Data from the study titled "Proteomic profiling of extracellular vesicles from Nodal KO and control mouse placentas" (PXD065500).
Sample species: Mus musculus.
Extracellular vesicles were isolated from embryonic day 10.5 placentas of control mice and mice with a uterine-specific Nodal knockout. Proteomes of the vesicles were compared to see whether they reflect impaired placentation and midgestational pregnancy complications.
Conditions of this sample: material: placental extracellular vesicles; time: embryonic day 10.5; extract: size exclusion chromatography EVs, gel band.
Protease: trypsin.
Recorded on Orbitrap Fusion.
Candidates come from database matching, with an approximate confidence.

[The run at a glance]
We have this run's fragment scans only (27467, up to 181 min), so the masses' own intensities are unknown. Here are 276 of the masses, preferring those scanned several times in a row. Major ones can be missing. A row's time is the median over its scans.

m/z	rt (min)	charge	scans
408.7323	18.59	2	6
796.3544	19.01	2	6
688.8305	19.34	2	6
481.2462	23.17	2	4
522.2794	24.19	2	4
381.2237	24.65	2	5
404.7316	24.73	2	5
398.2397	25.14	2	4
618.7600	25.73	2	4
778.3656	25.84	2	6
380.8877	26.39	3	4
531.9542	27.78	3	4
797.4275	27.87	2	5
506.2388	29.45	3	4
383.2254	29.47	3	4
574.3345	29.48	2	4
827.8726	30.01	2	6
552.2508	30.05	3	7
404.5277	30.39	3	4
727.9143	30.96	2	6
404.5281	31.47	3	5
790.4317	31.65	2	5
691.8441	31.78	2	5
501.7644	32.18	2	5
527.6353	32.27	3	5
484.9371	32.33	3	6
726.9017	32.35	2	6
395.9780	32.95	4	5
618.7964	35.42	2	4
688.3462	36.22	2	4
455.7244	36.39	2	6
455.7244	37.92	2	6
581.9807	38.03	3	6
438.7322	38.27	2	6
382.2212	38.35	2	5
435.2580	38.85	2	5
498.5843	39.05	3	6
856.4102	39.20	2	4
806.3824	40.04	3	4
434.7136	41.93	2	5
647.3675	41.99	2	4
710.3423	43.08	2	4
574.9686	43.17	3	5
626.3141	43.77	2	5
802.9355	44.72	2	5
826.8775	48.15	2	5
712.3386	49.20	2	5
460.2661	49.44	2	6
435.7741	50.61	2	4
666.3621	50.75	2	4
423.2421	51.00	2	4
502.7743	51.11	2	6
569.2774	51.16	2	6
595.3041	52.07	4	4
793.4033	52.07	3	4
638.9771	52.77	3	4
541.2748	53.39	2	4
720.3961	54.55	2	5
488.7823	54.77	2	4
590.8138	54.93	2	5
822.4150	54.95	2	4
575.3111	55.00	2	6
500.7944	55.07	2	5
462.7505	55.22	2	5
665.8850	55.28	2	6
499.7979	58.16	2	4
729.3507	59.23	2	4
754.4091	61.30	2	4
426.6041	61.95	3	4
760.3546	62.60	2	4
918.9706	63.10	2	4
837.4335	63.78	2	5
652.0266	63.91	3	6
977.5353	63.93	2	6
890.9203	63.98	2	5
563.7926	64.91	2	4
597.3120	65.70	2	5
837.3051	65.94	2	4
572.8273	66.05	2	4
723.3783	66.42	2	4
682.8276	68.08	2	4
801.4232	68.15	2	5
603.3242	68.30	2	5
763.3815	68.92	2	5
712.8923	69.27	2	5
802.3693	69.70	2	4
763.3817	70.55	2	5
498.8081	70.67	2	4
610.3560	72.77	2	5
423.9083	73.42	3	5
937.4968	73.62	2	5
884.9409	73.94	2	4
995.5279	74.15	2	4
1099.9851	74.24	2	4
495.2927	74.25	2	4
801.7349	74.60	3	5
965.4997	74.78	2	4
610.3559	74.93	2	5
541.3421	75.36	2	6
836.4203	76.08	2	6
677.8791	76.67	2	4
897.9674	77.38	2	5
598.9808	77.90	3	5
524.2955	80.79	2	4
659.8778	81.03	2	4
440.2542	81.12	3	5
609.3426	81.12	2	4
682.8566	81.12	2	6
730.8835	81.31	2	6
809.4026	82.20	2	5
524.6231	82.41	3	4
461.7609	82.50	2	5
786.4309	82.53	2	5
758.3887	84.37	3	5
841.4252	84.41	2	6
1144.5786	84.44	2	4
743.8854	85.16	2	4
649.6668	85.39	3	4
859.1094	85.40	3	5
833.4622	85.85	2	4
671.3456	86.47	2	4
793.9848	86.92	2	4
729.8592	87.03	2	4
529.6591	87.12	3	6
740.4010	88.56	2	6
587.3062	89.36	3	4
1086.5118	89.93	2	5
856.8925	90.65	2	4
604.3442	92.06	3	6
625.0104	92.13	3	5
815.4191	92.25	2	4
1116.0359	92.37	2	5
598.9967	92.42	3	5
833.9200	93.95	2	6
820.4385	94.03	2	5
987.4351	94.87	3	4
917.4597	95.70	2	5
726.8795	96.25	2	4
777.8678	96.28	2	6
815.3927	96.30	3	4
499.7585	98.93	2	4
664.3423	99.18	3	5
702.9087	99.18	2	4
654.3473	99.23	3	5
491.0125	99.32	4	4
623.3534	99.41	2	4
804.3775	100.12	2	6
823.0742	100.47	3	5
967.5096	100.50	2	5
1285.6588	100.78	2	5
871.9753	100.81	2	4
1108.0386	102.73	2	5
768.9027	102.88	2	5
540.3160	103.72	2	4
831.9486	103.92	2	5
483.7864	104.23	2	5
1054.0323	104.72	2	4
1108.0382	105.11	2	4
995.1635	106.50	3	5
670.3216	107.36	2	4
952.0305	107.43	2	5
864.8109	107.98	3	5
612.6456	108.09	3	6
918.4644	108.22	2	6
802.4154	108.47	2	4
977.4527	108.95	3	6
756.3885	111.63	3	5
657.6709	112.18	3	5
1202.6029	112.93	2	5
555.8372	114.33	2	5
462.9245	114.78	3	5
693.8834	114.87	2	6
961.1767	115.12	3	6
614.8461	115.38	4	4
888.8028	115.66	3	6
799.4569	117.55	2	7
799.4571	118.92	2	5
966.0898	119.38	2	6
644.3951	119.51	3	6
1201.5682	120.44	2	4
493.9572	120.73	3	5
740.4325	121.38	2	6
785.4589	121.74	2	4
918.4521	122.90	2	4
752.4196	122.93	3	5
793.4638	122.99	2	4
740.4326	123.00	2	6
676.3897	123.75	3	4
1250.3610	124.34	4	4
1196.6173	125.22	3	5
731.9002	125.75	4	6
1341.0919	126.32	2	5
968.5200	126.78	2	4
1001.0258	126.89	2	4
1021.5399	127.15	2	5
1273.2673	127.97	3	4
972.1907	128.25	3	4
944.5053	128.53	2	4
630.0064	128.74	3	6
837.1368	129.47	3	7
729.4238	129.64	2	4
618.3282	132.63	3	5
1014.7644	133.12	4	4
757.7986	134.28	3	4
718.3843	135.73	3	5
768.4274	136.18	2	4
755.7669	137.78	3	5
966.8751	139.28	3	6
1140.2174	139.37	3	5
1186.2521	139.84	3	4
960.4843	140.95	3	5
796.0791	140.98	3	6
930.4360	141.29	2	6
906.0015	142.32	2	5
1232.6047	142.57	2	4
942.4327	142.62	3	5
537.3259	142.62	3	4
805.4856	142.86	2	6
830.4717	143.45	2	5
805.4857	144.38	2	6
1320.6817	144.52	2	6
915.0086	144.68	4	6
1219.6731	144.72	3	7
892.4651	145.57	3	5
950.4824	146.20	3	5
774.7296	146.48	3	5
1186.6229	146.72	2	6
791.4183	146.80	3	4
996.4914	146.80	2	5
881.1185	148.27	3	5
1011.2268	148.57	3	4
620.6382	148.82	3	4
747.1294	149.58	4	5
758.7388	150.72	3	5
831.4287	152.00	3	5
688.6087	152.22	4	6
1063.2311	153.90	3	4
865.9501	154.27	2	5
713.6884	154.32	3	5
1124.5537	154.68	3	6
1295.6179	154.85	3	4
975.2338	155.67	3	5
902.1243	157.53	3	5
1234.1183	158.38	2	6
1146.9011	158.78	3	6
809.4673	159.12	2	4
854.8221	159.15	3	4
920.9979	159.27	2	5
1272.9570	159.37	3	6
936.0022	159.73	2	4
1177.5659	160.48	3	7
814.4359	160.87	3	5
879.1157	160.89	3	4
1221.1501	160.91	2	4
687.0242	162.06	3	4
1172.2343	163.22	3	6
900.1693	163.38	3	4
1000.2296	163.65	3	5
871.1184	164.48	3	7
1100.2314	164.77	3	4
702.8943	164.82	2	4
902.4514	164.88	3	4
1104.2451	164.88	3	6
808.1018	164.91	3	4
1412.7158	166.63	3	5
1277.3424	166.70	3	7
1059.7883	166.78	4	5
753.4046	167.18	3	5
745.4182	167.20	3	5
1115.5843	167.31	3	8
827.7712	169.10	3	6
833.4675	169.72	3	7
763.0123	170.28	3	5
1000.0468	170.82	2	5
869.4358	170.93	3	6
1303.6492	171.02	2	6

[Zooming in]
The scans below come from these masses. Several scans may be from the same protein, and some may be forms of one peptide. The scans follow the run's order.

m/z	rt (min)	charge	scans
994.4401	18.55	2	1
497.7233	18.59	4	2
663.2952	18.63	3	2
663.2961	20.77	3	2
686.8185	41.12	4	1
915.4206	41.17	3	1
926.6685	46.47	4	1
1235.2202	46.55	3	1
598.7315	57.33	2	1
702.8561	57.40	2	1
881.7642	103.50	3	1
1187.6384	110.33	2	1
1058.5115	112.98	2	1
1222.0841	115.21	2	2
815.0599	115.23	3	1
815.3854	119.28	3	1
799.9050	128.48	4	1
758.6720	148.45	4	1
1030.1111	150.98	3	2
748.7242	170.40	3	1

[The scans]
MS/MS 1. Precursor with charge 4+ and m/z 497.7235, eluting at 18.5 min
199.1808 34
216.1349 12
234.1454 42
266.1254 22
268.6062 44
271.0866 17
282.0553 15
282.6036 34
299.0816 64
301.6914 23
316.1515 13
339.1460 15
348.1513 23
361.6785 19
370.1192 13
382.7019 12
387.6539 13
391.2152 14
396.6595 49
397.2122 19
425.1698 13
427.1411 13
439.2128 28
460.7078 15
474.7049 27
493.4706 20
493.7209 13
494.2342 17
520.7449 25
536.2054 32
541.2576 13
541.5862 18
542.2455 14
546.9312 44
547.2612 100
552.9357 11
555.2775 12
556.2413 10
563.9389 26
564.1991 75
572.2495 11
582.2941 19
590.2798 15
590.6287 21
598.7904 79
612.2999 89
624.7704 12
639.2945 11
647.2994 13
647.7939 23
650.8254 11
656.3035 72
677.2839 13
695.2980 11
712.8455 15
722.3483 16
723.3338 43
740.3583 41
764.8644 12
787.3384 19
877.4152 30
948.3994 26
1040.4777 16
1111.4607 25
Annotation: y2 (234.15) | y3 (397.21) | y5 (555.28) | y6 (612.30) | y7 (740.36) | y8 (877.42) | y8++ (439.21) | y9 (1040.48) | y9++ (520.74) | y11++ (598.79) | y12++ (656.30) | y13++ (712.85) | y16+++ (563.94) | b2 (299.08) | b3 (370.12) | b4 (427.14) | b5 (564.20) | b5++ (282.60) | b6 (677.28) | b6++ (339.15) | b7++ (396.66) | b8++ (425.17) | b9 (948.40) | b9++ (474.70) | b10 (1111.46) | b10++ (556.24) | b11++ (624.77) | y2-H2O (216.13) | y7-H2O (722.35) | y7-NH3 (723.33) | y7-H2O++ (361.68) | y11-NH3++ (590.28) | y12-H2O++ (647.30) | y12-NH3++ (647.79) | b7-H2O++ (387.65) | b15-H2O++ (787.34) | a2 (271.09) | a5 (536.21) | precursor-NH3++++ (493.47) | int. HQ (266.13) | precursor-NH3++++ iso1 (493.72)
Ranked matches: {"C[+58.0055]HAGHLN[+0.9840]GVYHQGGTYSK": "90%"}
From: Fibrinogen gamma chain (Fgg, Q8VCM7)

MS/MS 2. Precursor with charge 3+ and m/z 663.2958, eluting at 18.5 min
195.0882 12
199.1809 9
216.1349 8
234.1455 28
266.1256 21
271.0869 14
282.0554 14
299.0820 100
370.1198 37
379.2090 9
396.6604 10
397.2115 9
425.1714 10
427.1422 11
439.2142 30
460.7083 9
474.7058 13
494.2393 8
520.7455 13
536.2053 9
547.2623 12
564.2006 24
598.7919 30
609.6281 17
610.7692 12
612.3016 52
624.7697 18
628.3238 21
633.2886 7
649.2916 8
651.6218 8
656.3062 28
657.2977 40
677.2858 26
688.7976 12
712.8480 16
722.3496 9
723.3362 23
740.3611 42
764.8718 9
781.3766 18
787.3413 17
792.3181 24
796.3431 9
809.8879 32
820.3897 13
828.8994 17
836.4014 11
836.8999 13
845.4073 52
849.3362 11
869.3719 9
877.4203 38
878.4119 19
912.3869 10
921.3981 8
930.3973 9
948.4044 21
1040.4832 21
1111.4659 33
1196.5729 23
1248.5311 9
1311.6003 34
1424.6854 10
The same neutral mass as scan 1, at another charge and at about the same time. Shared peaks include scan 1's y7, y8, y8++, y9, y9++, y11++, y12++ and y13++.
Annotation: y2 (234.15) | y3 (397.21) | y6 (612.30) | y7 (740.36) | y8 (877.42) | y8++ (439.21) | y9 (1040.48) | y9++ (520.75) | y11 (1196.57) | y11++ (598.79) | y12 (1311.60) | y12++ (656.31) | y13 (1424.69) | y13++ (712.85) | y14++ (781.38) | y15++ (809.89) | y16++ (845.41) | y17+++ (609.63) | b2 (299.08) | b3 (370.12) | b4 (427.14) | b5 (564.20) | b6 (677.29) | b7 (792.32) | b7++ (396.66) | b8 (849.34) | b8++ (425.17) | b9 (948.40) | b9++ (474.71) | b10 (1111.47) | b11 (1248.53) | b11++ (624.77) | b12++ (688.80) | b15++ (796.34) | b17++ (921.40) | y2-H2O (216.13) | y7-H2O (722.35) | y7-NH3 (723.34) | y16-H2O++ (836.40) | y16-NH3++ (836.90) | b9-H2O (930.40) | b15-H2O++ (787.34) | b17-H2O++ (912.39) | a2 (271.09) | a5 (536.21) | a6 (649.29) | precursor-H2O+++ (657.30) | int. GH (195.09) | int. HQ (266.13) | int. AGHL (379.21) | y8 iso1 (878.41)
Ranked matches: {"C[+58.0055]HAGHLN[+0.9840]GVYHQGGTYSK": "90%"}
From: Fibrinogen gamma chain (Fgg, Q8VCM7)

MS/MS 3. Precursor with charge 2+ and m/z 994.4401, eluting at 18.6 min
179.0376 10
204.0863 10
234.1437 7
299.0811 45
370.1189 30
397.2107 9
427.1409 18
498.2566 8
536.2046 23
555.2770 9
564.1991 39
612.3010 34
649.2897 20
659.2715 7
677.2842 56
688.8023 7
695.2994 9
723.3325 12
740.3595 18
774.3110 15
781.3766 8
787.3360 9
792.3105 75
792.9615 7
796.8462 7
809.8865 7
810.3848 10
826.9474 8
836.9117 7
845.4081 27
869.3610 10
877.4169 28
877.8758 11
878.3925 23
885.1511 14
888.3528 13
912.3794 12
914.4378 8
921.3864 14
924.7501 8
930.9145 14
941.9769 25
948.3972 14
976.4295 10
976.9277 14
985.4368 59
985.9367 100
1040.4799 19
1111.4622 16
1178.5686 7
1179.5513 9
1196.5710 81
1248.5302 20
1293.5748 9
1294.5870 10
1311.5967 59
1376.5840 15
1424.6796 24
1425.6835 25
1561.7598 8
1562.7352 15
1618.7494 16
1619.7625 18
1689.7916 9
The same neutral mass as scan 2, in a different charge state and at about the same time. Shared peaks include that scan's y8, y9, y11, y12, y13, y14++, y15++ and y16++.
Annotation: y2 (234.14) | y3 (397.21) | y4 (498.26) | y5 (555.28) | y6 (612.30) | y7 (740.36) | y8 (877.42) | y9 (1040.48) | y11 (1196.57) | y12 (1311.60) | y13 (1424.68) | y14 (1561.76) | y14++ (781.38) | y15 (1618.75) | y15++ (809.89) | y16 (1689.79) | y16++ (845.41) | b2 (299.08) | b3 (370.12) | b4 (427.14) | b5 (564.20) | b6 (677.28) | b7 (792.31) | b9 (948.40) | b10 (1111.46) | b11 (1248.53) | b12 (1376.58) | b12++ (688.80) | b16++ (877.88) | b17++ (921.39) | y7-NH3 (723.33) | y11-H2O (1178.57) | y11-NH3 (1179.55) | y12-H2O (1293.57) | y12-NH3 (1294.59) | b6-H2O (659.27) | b15-H2O++ (787.34) | b16-NH3++ (869.36) | b17-H2O++ (912.38) | a5 (536.20) | a6 (649.29) | precursor-H2O++ (985.44) | precursor-NH3++ (985.94) | y15++ iso1 (810.38) | y13 iso1 (1425.68) | y15 iso1 (1619.76)
Ranked matches: {"C[+58.0055]HAGHLN[+0.9840]GVYHQGGTYSK": "90%"}
From: Fibrinogen gamma chain (Fgg, Q8VCM7)

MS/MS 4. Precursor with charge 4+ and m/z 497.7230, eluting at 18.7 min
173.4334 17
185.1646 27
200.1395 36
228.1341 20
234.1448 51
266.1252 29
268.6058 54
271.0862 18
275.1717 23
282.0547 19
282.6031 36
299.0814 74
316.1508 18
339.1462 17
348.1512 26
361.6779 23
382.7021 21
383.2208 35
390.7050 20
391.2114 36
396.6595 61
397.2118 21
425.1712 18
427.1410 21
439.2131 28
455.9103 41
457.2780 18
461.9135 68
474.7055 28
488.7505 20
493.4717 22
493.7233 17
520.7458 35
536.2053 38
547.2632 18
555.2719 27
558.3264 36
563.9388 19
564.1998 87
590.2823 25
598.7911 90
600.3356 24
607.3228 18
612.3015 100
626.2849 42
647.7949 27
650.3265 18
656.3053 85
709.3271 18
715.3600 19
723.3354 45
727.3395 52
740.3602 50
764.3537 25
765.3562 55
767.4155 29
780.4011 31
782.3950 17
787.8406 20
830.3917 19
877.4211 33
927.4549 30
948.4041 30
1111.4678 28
The same precursor as scan 1 and at about the same time. Recurring here: scan 1's y6, y7, y8, y8++, y9++, y11++, y12++ and y16+++.
Annotation: y2 (234.14) | y3 (397.21) | y6 (612.30) | y7 (740.36) | y8 (877.42) | y8++ (439.21) | y9++ (520.75) | y11++ (598.79) | y12++ (656.31) | y16+++ (563.94) | b2 (299.08) | b4 (427.14) | b5 (564.20) | b5++ (282.60) | b6++ (339.15) | b7++ (396.66) | b8++ (425.17) | b9 (948.40) | b9++ (474.71) | b10 (1111.47) | y7-NH3 (723.34) | y7-H2O++ (361.68) | y11-NH3++ (590.28) | y12-NH3++ (647.79) | a2 (271.09) | a5 (536.21) | precursor-NH3++++ (493.47) | int. HQ (266.13) | precursor-NH3++++ iso1 (493.72)
Ranked matches: {"C[+58.0055]HAGHLN[+0.9840]GVYHQGGTYSK": "90%"}
From: Fibrinogen gamma chain (Fgg, Q8VCM7)

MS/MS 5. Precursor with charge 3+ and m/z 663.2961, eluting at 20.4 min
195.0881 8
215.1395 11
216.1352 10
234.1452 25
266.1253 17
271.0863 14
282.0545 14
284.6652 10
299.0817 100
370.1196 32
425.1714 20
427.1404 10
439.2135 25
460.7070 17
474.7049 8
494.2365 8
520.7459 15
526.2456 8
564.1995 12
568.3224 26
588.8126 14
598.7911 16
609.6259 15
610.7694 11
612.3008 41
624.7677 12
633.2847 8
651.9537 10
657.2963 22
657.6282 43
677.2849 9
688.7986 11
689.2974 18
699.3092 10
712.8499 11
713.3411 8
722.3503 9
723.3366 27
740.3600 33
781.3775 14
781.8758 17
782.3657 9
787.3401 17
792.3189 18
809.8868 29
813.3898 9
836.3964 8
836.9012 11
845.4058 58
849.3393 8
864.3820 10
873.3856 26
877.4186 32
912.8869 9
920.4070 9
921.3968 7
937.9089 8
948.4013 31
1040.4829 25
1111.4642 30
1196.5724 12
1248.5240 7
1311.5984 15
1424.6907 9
Same neutral mass as scan 3, in a different charge state, but 2 min later. The peaks in common include that scan's y8, y9, y11, y12, y13, y14++, y15++ and y16++.
Annotation: y2 (234.15) | y6 (612.30) | y7 (740.36) | y8 (877.42) | y8++ (439.21) | y9 (1040.48) | y9++ (520.75) | y11 (1196.57) | y11++ (598.79) | y12 (1311.60) | y13 (1424.69) | y13++ (712.85) | y14++ (781.38) | y15++ (809.89) | y16++ (845.41) | y17+++ (609.63) | b2 (299.08) | b3 (370.12) | b4 (427.14) | b5 (564.20) | b6 (677.28) | b7 (792.32) | b8 (849.34) | b8++ (425.17) | b9 (948.40) | b9++ (474.70) | b10 (1111.46) | b11 (1248.52) | b11++ (624.77) | b12++ (688.80) | b17++ (921.40) | y2-H2O (216.14) | y7-H2O (722.35) | y7-NH3 (723.34) | y16-H2O++ (836.40) | b15-H2O++ (787.34) | a2 (271.09) | a9 (920.41) | precursor-H2O+++ (657.30) | precursor-NH3+++ (657.63) | int. GH (195.09) | int. HQ (266.13) | b12++ iso1 (689.30) | y13++ iso1 (713.34) | y14++ iso1 (781.88) | y14++ iso2 (782.37) | y16-H2O++ iso1 (836.90)
Ranked matches: {"C[+58.0055]HAGHLN[+0.9840]GVYHQGGTYSK": "90%"}
From: Fibrinogen gamma chain (Fgg, Q8VCM7)

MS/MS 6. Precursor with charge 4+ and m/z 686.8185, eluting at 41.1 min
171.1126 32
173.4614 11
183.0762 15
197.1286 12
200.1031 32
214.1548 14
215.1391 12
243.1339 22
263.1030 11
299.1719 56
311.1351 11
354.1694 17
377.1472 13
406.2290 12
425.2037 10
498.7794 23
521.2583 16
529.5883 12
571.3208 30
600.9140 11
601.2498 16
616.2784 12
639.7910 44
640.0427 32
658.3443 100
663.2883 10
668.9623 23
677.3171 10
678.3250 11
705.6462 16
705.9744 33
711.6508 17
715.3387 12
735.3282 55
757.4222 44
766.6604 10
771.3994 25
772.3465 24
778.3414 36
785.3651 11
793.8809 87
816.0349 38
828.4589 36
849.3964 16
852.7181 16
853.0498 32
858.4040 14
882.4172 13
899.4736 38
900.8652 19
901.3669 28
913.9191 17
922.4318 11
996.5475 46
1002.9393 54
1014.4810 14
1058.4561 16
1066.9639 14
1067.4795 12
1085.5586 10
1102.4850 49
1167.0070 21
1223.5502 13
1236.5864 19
Annotation: y4 (406.23) | y5 (521.26) | y7 (771.40) | y10 (1085.56) | y14++ (793.88) | y14+++ (529.59) | y15++ (858.40) | y16++ (922.43) | y17++ (1002.94) | y17+++ (668.96) | y18++ (1066.96) | y18+++ (711.65) | y19++ (1102.49) | y19+++ (735.33) | y20++ (1167.01) | y20+++ (778.34) | y21++ (1223.55) | y21+++ (816.03) | b2 (171.11) | b3 (299.17) | y14-NH3++ (785.37) | y15-H2O++ (849.40) | y16-NH3++ (913.92) | y18-NH3++ (1058.46) | int. AQ (200.10) | int. LE-CO (215.14) | int. LE (243.13) | y18++ iso1 (1067.48)
Ranked matches: {"VAQLEAQC[+58.0055]QEPC[+58.0055]KDSVQIHDTTGK": "90%"}
From: Fibrinogen gamma chain (Fgg, Q8VCM7)

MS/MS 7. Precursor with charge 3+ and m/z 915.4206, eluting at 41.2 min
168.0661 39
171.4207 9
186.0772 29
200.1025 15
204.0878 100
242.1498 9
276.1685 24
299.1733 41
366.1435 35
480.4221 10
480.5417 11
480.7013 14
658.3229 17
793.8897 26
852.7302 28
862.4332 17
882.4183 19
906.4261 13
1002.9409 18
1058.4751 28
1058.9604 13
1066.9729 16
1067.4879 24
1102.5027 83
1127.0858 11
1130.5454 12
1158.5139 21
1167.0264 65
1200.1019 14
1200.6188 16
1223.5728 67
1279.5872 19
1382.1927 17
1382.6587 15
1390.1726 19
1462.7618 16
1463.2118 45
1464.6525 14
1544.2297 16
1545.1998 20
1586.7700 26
The same neutral mass as scan 6, in a different charge state and at about the same time. Shared peaks include that scan's b3, y14++, y17++, y18++, y19++, y20++ and y21++.
Annotation: y6 (658.32) | y11 (1200.62) | y14 (1586.77) | y14++ (793.89) | y17++ (1002.94) | y18++ (1066.97) | y19++ (1102.50) | y20++ (1167.03) | y21++ (1223.57) | b3 (299.17) | b10 (1158.51) | y8-NH3 (882.42) | y18-NH3++ (1058.48) | a10 (1130.55) | int. AQ (200.10) | int. QL (242.15) | y18-NH3++ iso1 (1058.96) | y18++ iso1 (1067.49)
Ranked matches: {"VAQLEAQC[+58.0055]QEPC[+58.0055]KDSVQIHDTTGK": "90%"}
From: Fibrinogen gamma chain (Fgg, Q8VCM7)

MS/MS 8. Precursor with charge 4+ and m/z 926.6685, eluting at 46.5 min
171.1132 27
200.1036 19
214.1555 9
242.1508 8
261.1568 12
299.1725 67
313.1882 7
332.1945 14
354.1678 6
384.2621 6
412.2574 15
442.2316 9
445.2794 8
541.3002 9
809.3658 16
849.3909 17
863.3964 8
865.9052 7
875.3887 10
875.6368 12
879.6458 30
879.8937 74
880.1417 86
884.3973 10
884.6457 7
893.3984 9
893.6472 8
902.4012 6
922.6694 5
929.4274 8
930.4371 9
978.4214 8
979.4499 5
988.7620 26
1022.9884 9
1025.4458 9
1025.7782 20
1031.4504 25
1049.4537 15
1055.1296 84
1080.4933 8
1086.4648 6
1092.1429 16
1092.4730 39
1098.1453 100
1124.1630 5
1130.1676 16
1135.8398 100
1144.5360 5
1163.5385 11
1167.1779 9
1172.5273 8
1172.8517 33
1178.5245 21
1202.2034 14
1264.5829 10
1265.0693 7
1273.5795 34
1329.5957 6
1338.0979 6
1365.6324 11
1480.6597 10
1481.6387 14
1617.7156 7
Against scan 6, this peptide measures about 959.40 Da heavier. The peaks in common include that scan's b2 and b3. Shifted by that mass, divided by the ion's charge: that scan's y4 to 1365.63 (y12 here), y5 to 1480.66 (y13 here), y14++ to 1273.58 (y22++ here), y14+++ to 849.39 (y22+++ here), y15++ to 1338.10 (y23++ here).
Annotation: y2 (261.16) | y3 (332.19) | y4 (445.28) | y7 (863.40) | y8 (978.42) | y10 (1163.54) | y11 (1264.58) | y12 (1365.63) | y13 (1480.66) | y14 (1617.72) | y14++ (809.37) | y15++ (865.91) | y18++ (1022.99) | y19++ (1080.49) | y22++ (1273.58) | y22+++ (849.39) | y23++ (1338.10) | y25+++ (988.76) | y26+++ (1031.45) | y27+++ (1055.13) | y28+++ (1098.15) | y29+++ (1135.84) | y30+++ (1178.52) | y31+++ (1202.20) | b2 (171.11) | b3 (299.17) | b4 (412.26) | b5 (541.30) | y22-NH3++ (1265.07) | y23-NH3++ (1329.60) | a4 (384.26) | int. AQ (200.10) | int. QL-CO (214.16) | int. QL (242.15) | int. AQL (313.19) | int. AQLE (442.23) | y13 iso1 (1481.64)
Ranked matches: {"VAQLEAQC[+58.0055]QEPC[+58.0055]KDSVQIHDTTGKDC[+58.0055]QEIANK": "90%"}
From: Fibrinogen gamma chain (Fgg, Q8VCM7)

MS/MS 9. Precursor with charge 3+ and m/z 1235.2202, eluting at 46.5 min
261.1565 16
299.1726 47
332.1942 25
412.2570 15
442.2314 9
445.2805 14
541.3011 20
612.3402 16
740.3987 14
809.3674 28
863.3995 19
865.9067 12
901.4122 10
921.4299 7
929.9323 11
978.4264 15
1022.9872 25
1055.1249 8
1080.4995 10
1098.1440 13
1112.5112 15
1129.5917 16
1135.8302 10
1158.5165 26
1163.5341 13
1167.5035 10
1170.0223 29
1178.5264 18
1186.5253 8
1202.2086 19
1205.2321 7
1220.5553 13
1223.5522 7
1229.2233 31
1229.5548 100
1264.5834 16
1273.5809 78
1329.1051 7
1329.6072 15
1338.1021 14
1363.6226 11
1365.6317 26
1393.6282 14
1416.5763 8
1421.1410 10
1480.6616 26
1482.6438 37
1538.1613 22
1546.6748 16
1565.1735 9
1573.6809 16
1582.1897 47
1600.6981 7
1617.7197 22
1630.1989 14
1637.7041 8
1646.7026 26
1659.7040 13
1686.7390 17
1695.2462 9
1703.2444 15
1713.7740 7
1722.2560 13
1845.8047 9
Same neutral mass as scan 8, in a different charge state and at about the same time. Shared peaks include that scan's y15++, y18++, y19++, y22++, y23++, y29+++, y30+++ and y31+++.
Annotation: y2 (261.16) | y3 (332.19) | y4 (445.28) | y7 (863.40) | y8 (978.43) | y10 (1163.53) | y11 (1264.58) | y12 (1365.63) | y13 (1480.66) | y14 (1617.72) | y14++ (809.37) | y15++ (865.91) | y16++ (929.93) | y18++ (1022.99) | y19++ (1080.50) | y22++ (1273.58) | y23++ (1338.10) | y25++ (1482.64) | y26++ (1546.67) | y27++ (1582.19) | y28++ (1646.70) | y29++ (1703.24) | y29+++ (1135.83) | y30+++ (1178.53) | y31+++ (1202.21) | b3 (299.17) | b4 (412.26) | b5 (541.30) | b6 (612.34) | b7 (740.40) | b8 (901.41) | b10 (1158.52) | b12 (1416.58) | b14 (1659.70) | b16 (1845.80) | b19++ (1112.51) | b20++ (1170.02) | b21++ (1220.56) | b24++ (1363.62) | b25++ (1421.14) | b28++ (1630.20) | b29++ (1686.74) | b30++ (1722.26) | y14-NH3 (1600.70) | y15-NH3 (1713.77) | y16-NH3++ (921.43) | y23-H2O++ (1329.11) | y23-NH3++ (1329.61) | y24-NH3++ (1393.63) | y26-NH3++ (1538.16) | y27-NH3++ (1573.68) | y28-H2O++ (1637.70) | precursor-H2O+++ (1229.22) | precursor-NH3+++ (1229.55) | int. AQLE (442.23)
Ranked matches: {"VAQLEAQC[+58.0055]QEPC[+58.0055]KDSVQIHDTTGKDC[+58.0055]QEIANK": "90%"}
From: Fibrinogen gamma chain (Fgg, Q8VCM7)

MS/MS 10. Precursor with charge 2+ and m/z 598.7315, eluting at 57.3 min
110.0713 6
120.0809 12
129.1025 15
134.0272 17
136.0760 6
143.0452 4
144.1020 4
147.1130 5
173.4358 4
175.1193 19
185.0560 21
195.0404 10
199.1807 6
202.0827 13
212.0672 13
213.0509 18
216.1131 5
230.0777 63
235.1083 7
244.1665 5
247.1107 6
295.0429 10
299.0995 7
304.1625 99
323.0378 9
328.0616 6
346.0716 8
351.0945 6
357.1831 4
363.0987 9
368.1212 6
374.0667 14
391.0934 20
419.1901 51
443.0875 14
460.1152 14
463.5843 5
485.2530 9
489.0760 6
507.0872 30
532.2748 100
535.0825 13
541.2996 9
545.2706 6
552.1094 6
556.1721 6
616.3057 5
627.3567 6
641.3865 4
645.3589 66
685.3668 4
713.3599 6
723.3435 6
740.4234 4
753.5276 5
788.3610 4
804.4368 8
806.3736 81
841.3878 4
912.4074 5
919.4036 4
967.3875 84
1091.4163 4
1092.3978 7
Annotation: y1 (175.12) | y2 (304.16) | y3 (419.19) | y4 (532.27) | y5 (645.36) | y6 (806.37) | y7 (967.39) | b2 (230.08) | b3 (391.09) | b4 (552.11) | y6-H2O (788.36) | b2-H2O (212.07) | b2-NH3 (213.05) | b3-NH3 (374.07) | b4-NH3 (535.08) | a2 (202.08) | a3 (363.10) | int. C[+58.0055]C[+58.0055]-CO (295.04) | int. C[+58.0055]C[+58.0055] (323.04)
Ranked matches: {"DNC[+58.0055]C[+58.0055]ILDER": "90%"}
From: Fibrinogen gamma chain (Fgg, Q8VCM7)

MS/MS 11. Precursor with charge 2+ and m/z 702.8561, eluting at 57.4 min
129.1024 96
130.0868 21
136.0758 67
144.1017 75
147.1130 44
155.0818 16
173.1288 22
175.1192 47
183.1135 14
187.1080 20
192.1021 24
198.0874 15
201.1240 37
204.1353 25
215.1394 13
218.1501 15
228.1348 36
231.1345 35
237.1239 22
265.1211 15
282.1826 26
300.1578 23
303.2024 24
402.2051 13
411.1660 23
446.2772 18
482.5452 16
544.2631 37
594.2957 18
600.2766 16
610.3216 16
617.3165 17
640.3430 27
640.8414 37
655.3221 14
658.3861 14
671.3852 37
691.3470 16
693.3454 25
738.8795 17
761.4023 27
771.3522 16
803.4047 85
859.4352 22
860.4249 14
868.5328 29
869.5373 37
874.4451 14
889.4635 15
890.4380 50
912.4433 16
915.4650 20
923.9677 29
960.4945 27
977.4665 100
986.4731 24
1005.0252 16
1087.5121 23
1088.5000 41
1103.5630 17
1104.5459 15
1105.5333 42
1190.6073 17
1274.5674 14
Annotation: y1 (147.11) | y2 (204.14) | y3 (303.20) | y7 (803.40) | y7++ (402.21) | y8 (890.44) | y9 (977.47) | y10 (1105.53) | b2 (201.12) | y1-H2O (129.10) | y1-NH3 (130.09) | y2-NH3 (187.11) | y10-H2O (1087.51) | y10-NH3 (1088.50) | y10-H2O++ (544.26) | y11-NH3++ (594.30) | b2-H2O (183.11) | b3-H2O (282.18) | a2 (173.13) | int. PEC[+58.0055]IV (600.28)
Ranked matches: {"LSVQSSPEC[+58.0055]IVGK": "90%"}
From: Coagulation factor XIII A chain (F13a1, Q8BH61)

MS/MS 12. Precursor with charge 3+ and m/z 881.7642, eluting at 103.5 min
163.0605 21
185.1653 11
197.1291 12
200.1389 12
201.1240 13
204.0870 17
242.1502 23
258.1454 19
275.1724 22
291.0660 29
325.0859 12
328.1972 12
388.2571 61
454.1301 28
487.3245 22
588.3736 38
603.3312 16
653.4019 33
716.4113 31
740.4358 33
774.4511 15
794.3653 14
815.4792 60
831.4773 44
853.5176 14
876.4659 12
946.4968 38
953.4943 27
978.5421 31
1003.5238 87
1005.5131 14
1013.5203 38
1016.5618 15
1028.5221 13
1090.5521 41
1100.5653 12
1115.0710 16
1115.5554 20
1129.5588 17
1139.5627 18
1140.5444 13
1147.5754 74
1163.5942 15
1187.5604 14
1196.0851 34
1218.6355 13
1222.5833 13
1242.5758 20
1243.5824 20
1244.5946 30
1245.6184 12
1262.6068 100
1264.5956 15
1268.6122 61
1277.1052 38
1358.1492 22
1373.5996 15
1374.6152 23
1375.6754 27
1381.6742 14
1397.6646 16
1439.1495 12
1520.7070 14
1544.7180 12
Annotation: y2 (275.17) | y3 (388.26) | y4 (487.32) | y5 (588.37) | y6 (774.45) | y7 (831.48) | y8 (946.50) | y9 (1003.52) | y10 (1090.55) | y11 (1147.58) | y12 (1262.61) | y13 (1375.68) | y21++ (1222.58) | b2 (200.14) | b3 (328.20) | b5 (603.33) | b6 (716.41) | b7 (815.48) | b8 (978.54) | b9 (1139.56) | b10 (1268.61) | b11 (1381.67) | y2-NH3 (258.15) | y11-H2O (1129.56) | y12-H2O (1244.59) | int. TV (201.12) | int. LQ (242.15) | int. C[+58.0055]E (291.07) | int. YC[+58.0055] (325.09) | int. YC[+58.0055]E (454.13) | y12-H2O iso1 (1245.62)
Ranked matches: {"AKQQFLVYC[+58.0055]EIDGSGN[+0.9840]GWTVLQK": "90%"}
From: Fibrinogen gamma chain (Fgg, Q8VCM7)

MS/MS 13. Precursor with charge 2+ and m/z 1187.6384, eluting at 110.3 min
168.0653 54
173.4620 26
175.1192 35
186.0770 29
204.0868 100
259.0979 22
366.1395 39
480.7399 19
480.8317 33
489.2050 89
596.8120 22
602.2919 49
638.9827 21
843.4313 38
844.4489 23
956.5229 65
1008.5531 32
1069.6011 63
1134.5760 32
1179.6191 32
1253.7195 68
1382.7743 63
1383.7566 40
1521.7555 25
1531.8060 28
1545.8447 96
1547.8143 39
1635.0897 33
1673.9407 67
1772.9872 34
Annotation: y1 (175.12) | y7 (843.43) | y8 (956.52) | y9 (1069.60) | y11 (1253.72) | y12 (1382.77) | y13 (1545.84) | y14 (1673.94) | y15 (1772.99) | b4 (489.21) | b5 (602.29) | b10++ (596.81) | b13 (1531.81) | int. EE (259.10) | y7 iso1 (844.45) | y12 iso1 (1383.76)
Ranked matches: {"MVEEIVKYEALLLTHETSIR": "99%"}
From: Fibrinogen gamma chain (Fgg, Q8VCM7)

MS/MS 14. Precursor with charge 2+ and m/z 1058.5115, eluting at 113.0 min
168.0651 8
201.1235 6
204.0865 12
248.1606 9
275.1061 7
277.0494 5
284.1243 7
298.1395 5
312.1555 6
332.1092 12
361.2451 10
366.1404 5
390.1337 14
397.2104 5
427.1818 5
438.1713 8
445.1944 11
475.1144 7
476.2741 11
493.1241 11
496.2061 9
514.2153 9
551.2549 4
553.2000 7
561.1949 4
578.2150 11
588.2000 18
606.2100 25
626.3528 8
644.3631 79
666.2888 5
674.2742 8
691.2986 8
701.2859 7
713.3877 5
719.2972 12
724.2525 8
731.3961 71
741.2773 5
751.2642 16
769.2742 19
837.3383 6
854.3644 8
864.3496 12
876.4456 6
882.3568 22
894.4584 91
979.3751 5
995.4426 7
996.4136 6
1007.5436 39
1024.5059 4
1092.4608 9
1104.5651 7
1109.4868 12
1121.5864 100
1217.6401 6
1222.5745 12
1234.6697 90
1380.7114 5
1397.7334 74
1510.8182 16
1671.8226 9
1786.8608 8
Annotation: y2 (248.16) | y3 (361.25) | y4 (476.27) | y6 (644.36) | y7 (731.40) | y8 (894.46) | y9 (1007.54) | y10 (1121.59) | y11 (1234.67) | y12 (1397.73) | y13 (1510.82) | y14 (1671.82) | y15 (1786.86) | b2 (201.12) | b4 (445.19) | b5 (606.21) | b6 (719.30) | b7 (882.36) | b8 (995.44) | b9 (1109.49) | b10 (1222.57) | y6-H2O (626.35) | y7-H2O (713.39) | y8-H2O (876.45) | y10-NH3 (1104.57) | y11-NH3 (1217.64) | y12-NH3 (1380.71) | b3-H2O (312.16) | b4-H2O (427.18) | b5-H2O (588.20) | b6-H2O (701.29) | b7-H2O (864.35) | b9-NH3 (1092.46) | a5 (578.22) | a6 (691.30) | a7 (854.36) | int. C[+58.0055]L (275.11) | int. DC[+58.0055] (277.05) | int. PAD (284.12) | int. SED (332.11) | int. DC[+58.0055]L (390.13) | int. PADL (397.21) | int. C[+58.0055]LY (438.17) | int. SEDC[+58.0055] (493.12) | int. C[+58.0055]LYL (551.25) | int. DC[+58.0055]LY (553.20)
Ranked matches: {"ISEDC[+58.0055]LYLNIYSPADLTK": "90%"}
From: Carboxylesterase 1C (Ces1c, P23953)

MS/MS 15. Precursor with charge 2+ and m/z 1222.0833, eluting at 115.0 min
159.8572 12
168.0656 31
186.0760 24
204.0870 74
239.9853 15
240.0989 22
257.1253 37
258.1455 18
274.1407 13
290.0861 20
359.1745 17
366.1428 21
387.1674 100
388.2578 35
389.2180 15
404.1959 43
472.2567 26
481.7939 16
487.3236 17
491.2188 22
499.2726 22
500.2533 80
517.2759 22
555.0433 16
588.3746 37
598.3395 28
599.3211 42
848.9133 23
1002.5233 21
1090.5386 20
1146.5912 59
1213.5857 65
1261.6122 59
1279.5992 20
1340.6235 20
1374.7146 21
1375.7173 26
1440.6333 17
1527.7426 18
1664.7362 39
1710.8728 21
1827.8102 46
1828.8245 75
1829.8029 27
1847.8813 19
Relative to scan 12, the neutral mass is about 200.12 Da lighter. Recurring here: that scan's y3, y4 and y5.
Annotation: y3 (388.26) | y4 (487.32) | y5 (588.37) | y9 (1002.52) | y11 (1146.59) | y12 (1261.61) | y13 (1374.71) | y15 (1664.74) | y16 (1827.81) | b2 (257.13) | b3 (404.20) | b4 (517.28) | y2-NH3 (258.15) | b2-NH3 (240.10) | b3-NH3 (387.17) | b4-H2O (499.27) | b4-NH3 (500.25) | b5-H2O (598.34) | b5-NH3 (599.32) | b10-H2O (1279.60) | precursor-NH3++ (1213.59) | int. QFL (389.22) | y13 iso1 (1375.72) | y16 iso1 (1828.82) | y16 iso2 (1829.80)
Ranked matches: {"QQFLVYC[+58.0055]EIDGSGNGWTVLQK": "90%"}
From: Fibrinogen gamma chain (Fgg, Q8VCM7)

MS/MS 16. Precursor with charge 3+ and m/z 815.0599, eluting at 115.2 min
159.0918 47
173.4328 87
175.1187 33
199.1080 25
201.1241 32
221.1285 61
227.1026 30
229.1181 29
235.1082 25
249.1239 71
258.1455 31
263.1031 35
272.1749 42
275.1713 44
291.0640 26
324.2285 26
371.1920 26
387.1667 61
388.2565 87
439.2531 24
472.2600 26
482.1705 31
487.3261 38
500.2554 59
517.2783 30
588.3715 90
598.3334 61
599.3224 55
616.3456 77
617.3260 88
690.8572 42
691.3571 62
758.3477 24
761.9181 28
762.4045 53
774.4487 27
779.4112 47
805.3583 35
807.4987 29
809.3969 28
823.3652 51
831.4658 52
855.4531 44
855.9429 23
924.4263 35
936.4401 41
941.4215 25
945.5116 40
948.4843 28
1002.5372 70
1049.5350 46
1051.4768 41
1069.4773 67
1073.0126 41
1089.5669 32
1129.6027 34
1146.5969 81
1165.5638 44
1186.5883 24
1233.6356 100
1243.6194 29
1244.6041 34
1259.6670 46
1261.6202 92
Same neutral mass as scan 15, in a different charge state and at about the same time. Recurring here: scan 15's b4, y3, y4, y5, y9, y11 and y12.
Annotation: y2 (275.17) | y3 (388.26) | y4 (487.33) | y5 (588.37) | y6 (774.45) | y7 (831.47) | y8 (945.51) | y9 (1002.54) | y10 (1089.57) | y11 (1146.60) | y12 (1261.62) | b4 (517.28) | b5 (616.35) | b6 (779.41) | b8 (1069.48) | y2-NH3 (258.15) | y12-H2O (1243.62) | y12-NH3 (1244.60) | b3-NH3 (387.17) | b4-NH3 (500.26) | b5-H2O (598.33) | b5-NH3 (599.32) | int. TV (201.12) | int. ID (229.12) | int. C[+58.0055]E (291.06) | imm W (159.09)
Ranked matches: {"QQFLVYC[+58.0055]EIDGSGNGWTVLQK": "90%"}
From: Fibrinogen gamma chain (Fgg, Q8VCM7)

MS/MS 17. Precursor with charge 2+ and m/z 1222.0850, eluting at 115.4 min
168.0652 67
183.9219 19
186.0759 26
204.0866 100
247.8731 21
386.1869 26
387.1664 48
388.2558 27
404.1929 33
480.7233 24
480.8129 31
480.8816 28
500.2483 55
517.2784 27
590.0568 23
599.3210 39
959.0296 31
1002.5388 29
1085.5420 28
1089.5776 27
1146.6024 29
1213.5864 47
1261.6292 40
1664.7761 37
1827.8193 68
The same neutral mass as scan 16, at another charge and at about the same time. The peaks in common include that scan's b4, y3, y9, y10, y11 and y12.
Annotation: y3 (388.26) | y9 (1002.54) | y10 (1089.58) | y11 (1146.60) | y12 (1261.63) | y15 (1664.78) | y16 (1827.82) | b3 (404.19) | b4 (517.28) | y19-NH3++ (1085.54) | b3-H2O (386.19) | b3-NH3 (387.17) | b4-NH3 (500.25) | b5-NH3 (599.32) | precursor-NH3++ (1213.59)
Ranked matches: {"QQFLVYC[+58.0055]EIDGSGNGWTVLQK": "90%"}
From: Fibrinogen gamma chain (Fgg, Q8VCM7)

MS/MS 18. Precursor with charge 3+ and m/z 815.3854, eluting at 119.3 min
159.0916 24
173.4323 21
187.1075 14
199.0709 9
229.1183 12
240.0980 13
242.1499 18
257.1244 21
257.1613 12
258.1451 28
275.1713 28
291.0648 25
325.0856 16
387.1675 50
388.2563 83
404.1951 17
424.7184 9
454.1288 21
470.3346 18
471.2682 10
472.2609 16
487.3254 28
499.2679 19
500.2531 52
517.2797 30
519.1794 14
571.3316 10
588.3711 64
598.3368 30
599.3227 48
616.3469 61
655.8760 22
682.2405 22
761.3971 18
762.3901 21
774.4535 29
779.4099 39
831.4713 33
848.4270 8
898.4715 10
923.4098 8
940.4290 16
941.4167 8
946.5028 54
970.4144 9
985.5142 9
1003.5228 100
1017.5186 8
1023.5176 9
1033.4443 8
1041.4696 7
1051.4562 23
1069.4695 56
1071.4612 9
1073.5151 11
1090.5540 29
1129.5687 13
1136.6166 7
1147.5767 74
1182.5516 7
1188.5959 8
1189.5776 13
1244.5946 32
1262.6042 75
Relative to scan 16, the neutral mass is about 0.98 Da heavier. The peaks in common include scan 16's b6, b8, y2, y3, y4, y5, y6 and y7. Moved by the same mass: scan 16's y8 to 946.50, y9 to 1003.52, y10 to 1090.55, y11 to 1147.58, y12 to 1262.60.
Annotation: y2 (275.17) | y3 (388.26) | y4 (487.33) | y5 (588.37) | y6 (774.45) | y7 (831.47) | y8 (946.50) | y9 (1003.52) | y10 (1090.55) | y11 (1147.58) | y12 (1262.60) | b2 (257.12) | b3 (404.20) | b4 (517.28) | b5 (616.35) | b6 (779.41) | b7 (940.43) | b8 (1069.47) | b9 (1182.55) | y2-H2O (257.16) | y2-NH3 (258.15) | y9-H2O (985.51) | y11-H2O (1129.57) | y12-H2O (1244.59) | b2-NH3 (240.10) | b3-NH3 (387.17) | b4-H2O (499.27) | b4-NH3 (500.25) | b5-H2O (598.34) | b5-NH3 (599.32) | b6-H2O (761.40) | b6-NH3 (762.39) | b8-H2O (1051.46) | a8 (1041.47) | int. ID (229.12) | int. LQ (242.15) | int. C[+58.0055]E (291.06) | int. YC[+58.0055] (325.09) | int. YC[+58.0055]E (454.13) | int. C[+58.0055]EID (519.18) | imm W (159.09) | b7 iso1 (941.42)
Ranked matches: {"QQFLVYC[+58.0055]EIDGSGN[+0.9840]GWTVLQK": "90%"}
From: Fibrinogen gamma chain (Fgg, Q8VCM7)

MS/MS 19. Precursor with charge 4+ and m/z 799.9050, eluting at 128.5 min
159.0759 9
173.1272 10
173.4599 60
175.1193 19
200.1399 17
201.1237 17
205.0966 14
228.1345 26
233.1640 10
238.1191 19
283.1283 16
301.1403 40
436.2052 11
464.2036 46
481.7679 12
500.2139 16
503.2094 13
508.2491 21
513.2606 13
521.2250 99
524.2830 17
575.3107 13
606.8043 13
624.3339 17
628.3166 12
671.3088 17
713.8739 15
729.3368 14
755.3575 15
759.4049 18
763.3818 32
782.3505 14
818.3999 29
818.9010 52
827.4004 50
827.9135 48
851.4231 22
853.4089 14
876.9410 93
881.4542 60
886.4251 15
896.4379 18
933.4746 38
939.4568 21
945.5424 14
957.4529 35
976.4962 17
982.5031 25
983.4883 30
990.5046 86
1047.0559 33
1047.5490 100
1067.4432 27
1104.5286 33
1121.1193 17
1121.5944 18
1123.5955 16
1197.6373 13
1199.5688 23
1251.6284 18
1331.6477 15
Annotation: no assignments
Ranked matches: not identified

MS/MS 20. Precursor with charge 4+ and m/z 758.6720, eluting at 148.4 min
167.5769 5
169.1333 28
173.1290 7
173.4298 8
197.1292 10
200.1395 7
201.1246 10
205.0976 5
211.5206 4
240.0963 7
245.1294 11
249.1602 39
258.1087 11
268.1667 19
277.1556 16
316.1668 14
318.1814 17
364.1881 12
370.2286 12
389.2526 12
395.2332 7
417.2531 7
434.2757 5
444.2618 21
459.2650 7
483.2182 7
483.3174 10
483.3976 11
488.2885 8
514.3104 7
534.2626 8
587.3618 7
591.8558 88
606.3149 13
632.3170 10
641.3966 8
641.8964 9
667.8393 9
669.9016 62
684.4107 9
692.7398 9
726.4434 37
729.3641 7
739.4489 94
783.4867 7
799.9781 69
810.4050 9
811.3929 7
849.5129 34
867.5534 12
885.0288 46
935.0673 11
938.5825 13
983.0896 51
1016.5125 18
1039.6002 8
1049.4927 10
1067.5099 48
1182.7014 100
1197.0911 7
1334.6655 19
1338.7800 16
Annotation: y7 (739.45) | y7++ (370.23) | y8++ (434.28) | y9 (938.58) | y11 (1182.70) | y11++ (591.86) | y13++ (669.90) | y14++ (726.44) | y15++ (799.98) | y16++ (849.51) | y17++ (885.03) | y19++ (983.09) | b2 (277.16) | b3 (364.19) | b5 (606.31) | b7 (810.41) | b9 (1067.51) | b12 (1334.67) | b4-H2O (459.27) | b9-H2O (1049.49) | a2 (249.16) | int. PV-CO (169.13) | int. IS-CO (173.13) | int. PV (197.13) | int. AK (200.14) | int. IS (201.12) | int. GF (205.10) | int. EQ-H2O (240.10) | int. PF (245.13) | int. EQ (258.11) | int. PVA (268.17) | int. PFA (316.17) | int. AVF (318.18) | int. VAVF (417.25) | int. PFAK (444.26) | int. PVAVF (514.31)
Ranked matches: {"YISLEGFEQPVAVFLGVPFAKPPLGSLR": "99%"}
From: Carboxylesterase 1C (Ces1c, P23953)

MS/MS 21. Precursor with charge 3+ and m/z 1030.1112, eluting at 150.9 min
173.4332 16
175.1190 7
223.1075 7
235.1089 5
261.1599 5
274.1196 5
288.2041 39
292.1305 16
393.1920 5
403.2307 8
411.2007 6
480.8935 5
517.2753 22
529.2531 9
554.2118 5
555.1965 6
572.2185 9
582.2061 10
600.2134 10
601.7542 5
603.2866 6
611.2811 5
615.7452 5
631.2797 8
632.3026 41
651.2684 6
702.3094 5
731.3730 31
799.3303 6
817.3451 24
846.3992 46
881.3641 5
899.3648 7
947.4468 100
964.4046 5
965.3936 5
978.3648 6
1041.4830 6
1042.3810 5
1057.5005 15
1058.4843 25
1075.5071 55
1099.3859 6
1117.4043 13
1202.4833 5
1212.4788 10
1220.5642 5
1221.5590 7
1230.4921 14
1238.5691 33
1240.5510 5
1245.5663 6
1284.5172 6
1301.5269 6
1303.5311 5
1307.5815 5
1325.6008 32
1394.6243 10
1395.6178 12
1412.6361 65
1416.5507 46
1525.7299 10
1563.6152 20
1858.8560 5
Annotation: y1 (175.12) | y2 (288.20) | y3 (403.23) | y4 (517.28) | y5 (632.30) | y6 (731.37) | y7 (846.40) | y8 (947.45) | y9 (1075.51) | y10 (1238.57) | y11 (1325.60) | y12 (1412.64) | y13 (1525.73) | y16 (1858.86) | b3 (292.13) | b5 (600.21) | b8 (899.36) | b10 (1117.40) | b11 (1230.49) | b12 (1301.53) | b13 (1416.55) | b14 (1563.62) | y9-H2O (1057.50) | y9-NH3 (1058.48) | y9-H2O++ (529.25) | y10-H2O (1220.56) | y10-NH3++ (611.28) | y11-H2O (1307.58) | y12-H2O (1394.62) | y12-NH3 (1395.62) | b3-H2O (274.12) | b5-H2O (582.21) | b10-H2O (1099.39) | b11-H2O (1212.48) | a5 (572.22) | a11 (1202.48) | int. SF (235.11) | int. FL (261.16) | int. PTTC[+58.0055]GI (631.28) | y10-H2O iso1 (1221.56)
Ranked matches: {"FGSFC[+58.0055]PTTC[+58.0055]GIADFLSSYQTDVDNDLR": "90%"}
From: Fibrinogen gamma chain (Fgg, Q8VCM7)

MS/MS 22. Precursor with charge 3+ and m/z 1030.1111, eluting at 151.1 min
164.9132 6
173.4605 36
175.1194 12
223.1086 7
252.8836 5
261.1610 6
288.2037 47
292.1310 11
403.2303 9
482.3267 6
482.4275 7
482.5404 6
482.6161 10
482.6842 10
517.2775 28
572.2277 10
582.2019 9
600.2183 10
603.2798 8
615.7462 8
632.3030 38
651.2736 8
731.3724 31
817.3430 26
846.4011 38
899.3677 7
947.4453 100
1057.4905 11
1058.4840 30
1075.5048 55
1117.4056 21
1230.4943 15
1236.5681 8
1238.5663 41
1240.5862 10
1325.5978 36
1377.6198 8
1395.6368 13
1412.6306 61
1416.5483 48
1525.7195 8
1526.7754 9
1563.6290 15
The same precursor as scan 21 and at about the same time. Shared peaks include that scan's y6, y7, y8, y9, y10, y11, y12 and y13.
Annotation: y1 (175.12) | y2 (288.20) | y3 (403.23) | y4 (517.28) | y5 (632.30) | y6 (731.37) | y7 (846.40) | y8 (947.45) | y9 (1075.50) | y10 (1238.57) | y11 (1325.60) | y12 (1412.63) | y13 (1525.72) | b3 (292.13) | b5 (600.22) | b8 (899.37) | b10 (1117.41) | b11 (1230.49) | b13 (1416.55) | b14 (1563.63) | y9-H2O (1057.49) | y9-NH3 (1058.48) | y22-NH3++ (1236.57) | b5-H2O (582.20) | a5 (572.23) | int. FL (261.16)
Ranked matches: {"FGSFC[+58.0055]PTTC[+58.0055]GIADFLSSYQTDVDNDLR": "90%"}
From: Fibrinogen gamma chain (Fgg, Q8VCM7)

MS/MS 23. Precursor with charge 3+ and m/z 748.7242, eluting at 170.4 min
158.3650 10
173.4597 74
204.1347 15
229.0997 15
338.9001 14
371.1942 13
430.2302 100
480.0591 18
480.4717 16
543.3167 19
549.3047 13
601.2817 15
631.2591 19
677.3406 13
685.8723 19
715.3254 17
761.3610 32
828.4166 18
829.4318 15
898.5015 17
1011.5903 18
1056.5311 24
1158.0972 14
Annotation: y2 (204.13) | y4 (430.23) | y5 (543.32) | y8 (898.50) | y9 (1011.59) | y12++ (685.87) | b6 (761.36) | y12-NH3++ (677.34) | b5-NH3 (631.26) | int. PM (229.10) | int. PMMLQ (601.28) | int. PMMLQN (715.33)
Ranked matches: {"QEFGWIIPMMLQNLLPEGK": "90%"}
From: Carboxylesterase 1C (Ces1c, P23953)

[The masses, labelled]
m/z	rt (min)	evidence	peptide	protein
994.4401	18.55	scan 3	C[+58.0055]HAGHLN[+0.9840]GVYHQGGTYSK	Fgg
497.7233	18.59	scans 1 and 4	C[+58.0055]HAGHLN[+0.9840]GVYHQGGTYSK	Fgg
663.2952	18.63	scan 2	C[+58.0055]HAGHLN[+0.9840]GVYHQGGTYSK	Fgg
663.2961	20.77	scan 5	C[+58.0055]HAGHLN[+0.9840]GVYHQGGTYSK	Fgg
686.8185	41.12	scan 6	VAQLEAQC[+58.0055]QEPC[+58.0055]KDSVQIHDTTGK	Fgg
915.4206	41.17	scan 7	VAQLEAQC[+58.0055]QEPC[+58.0055]KDSVQIHDTTGK	Fgg
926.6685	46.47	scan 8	VAQLEAQC[+58.0055]QEPC[+58.0055]KDSVQIHDTTGKDC[+58.0055]QEIANK	Fgg
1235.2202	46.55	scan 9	VAQLEAQC[+58.0055]QEPC[+58.0055]KDSVQIHDTTGKDC[+58.0055]QEIANK	Fgg
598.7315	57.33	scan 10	DNC[+58.0055]C[+58.0055]ILDER	Fgg
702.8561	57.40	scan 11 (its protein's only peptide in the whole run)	LSVQSSPEC[+58.0055]IVGK	F13a1 (rests on one peptide)
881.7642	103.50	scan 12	AKQQFLVYC[+58.0055]EIDGSGN[+0.9840]GWTVLQK	Fgg
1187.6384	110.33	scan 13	MVEEIVKYEALLLTHETSIR	Fgg
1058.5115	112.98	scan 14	ISEDC[+58.0055]LYLNIYSPADLTK	Ces1c
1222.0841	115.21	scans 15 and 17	QQFLVYC[+58.0055]EIDGSGNGWTVLQK	Fgg
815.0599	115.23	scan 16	QQFLVYC[+58.0055]EIDGSGNGWTVLQK	Fgg
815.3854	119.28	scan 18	QQFLVYC[+58.0055]EIDGSGN[+0.9840]GWTVLQK	Fgg
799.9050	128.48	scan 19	no label	-
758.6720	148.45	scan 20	YISLEGFEQPVAVFLGVPFAKPPLGSLR	Ces1c
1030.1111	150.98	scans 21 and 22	FGSFC[+58.0055]PTTC[+58.0055]GIADFLSSYQTDVDNDLR	Fgg
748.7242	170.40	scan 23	QEFGWIIPMMLQNLLPEGK	Ces1c

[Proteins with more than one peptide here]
- Scans 1, 2, 3, 4, 5, 6, 7, 8, 9, 10, 12, 13, 15, 16, 17, 18, 21 and 22: 8 peptides of Fibrinogen gamma chain (Fgg, Q8VCM7). These scans cover residues 31-66, 114-133, 153-184, 199-221 and 364-381 of its 436 residues.
- Scans 14, 20 and 23: 3 peptides of Carboxylesterase 1C (Ces1c, P23953). These scans cover residues 37-64, 112-129 and 341-359 of its 554 residues.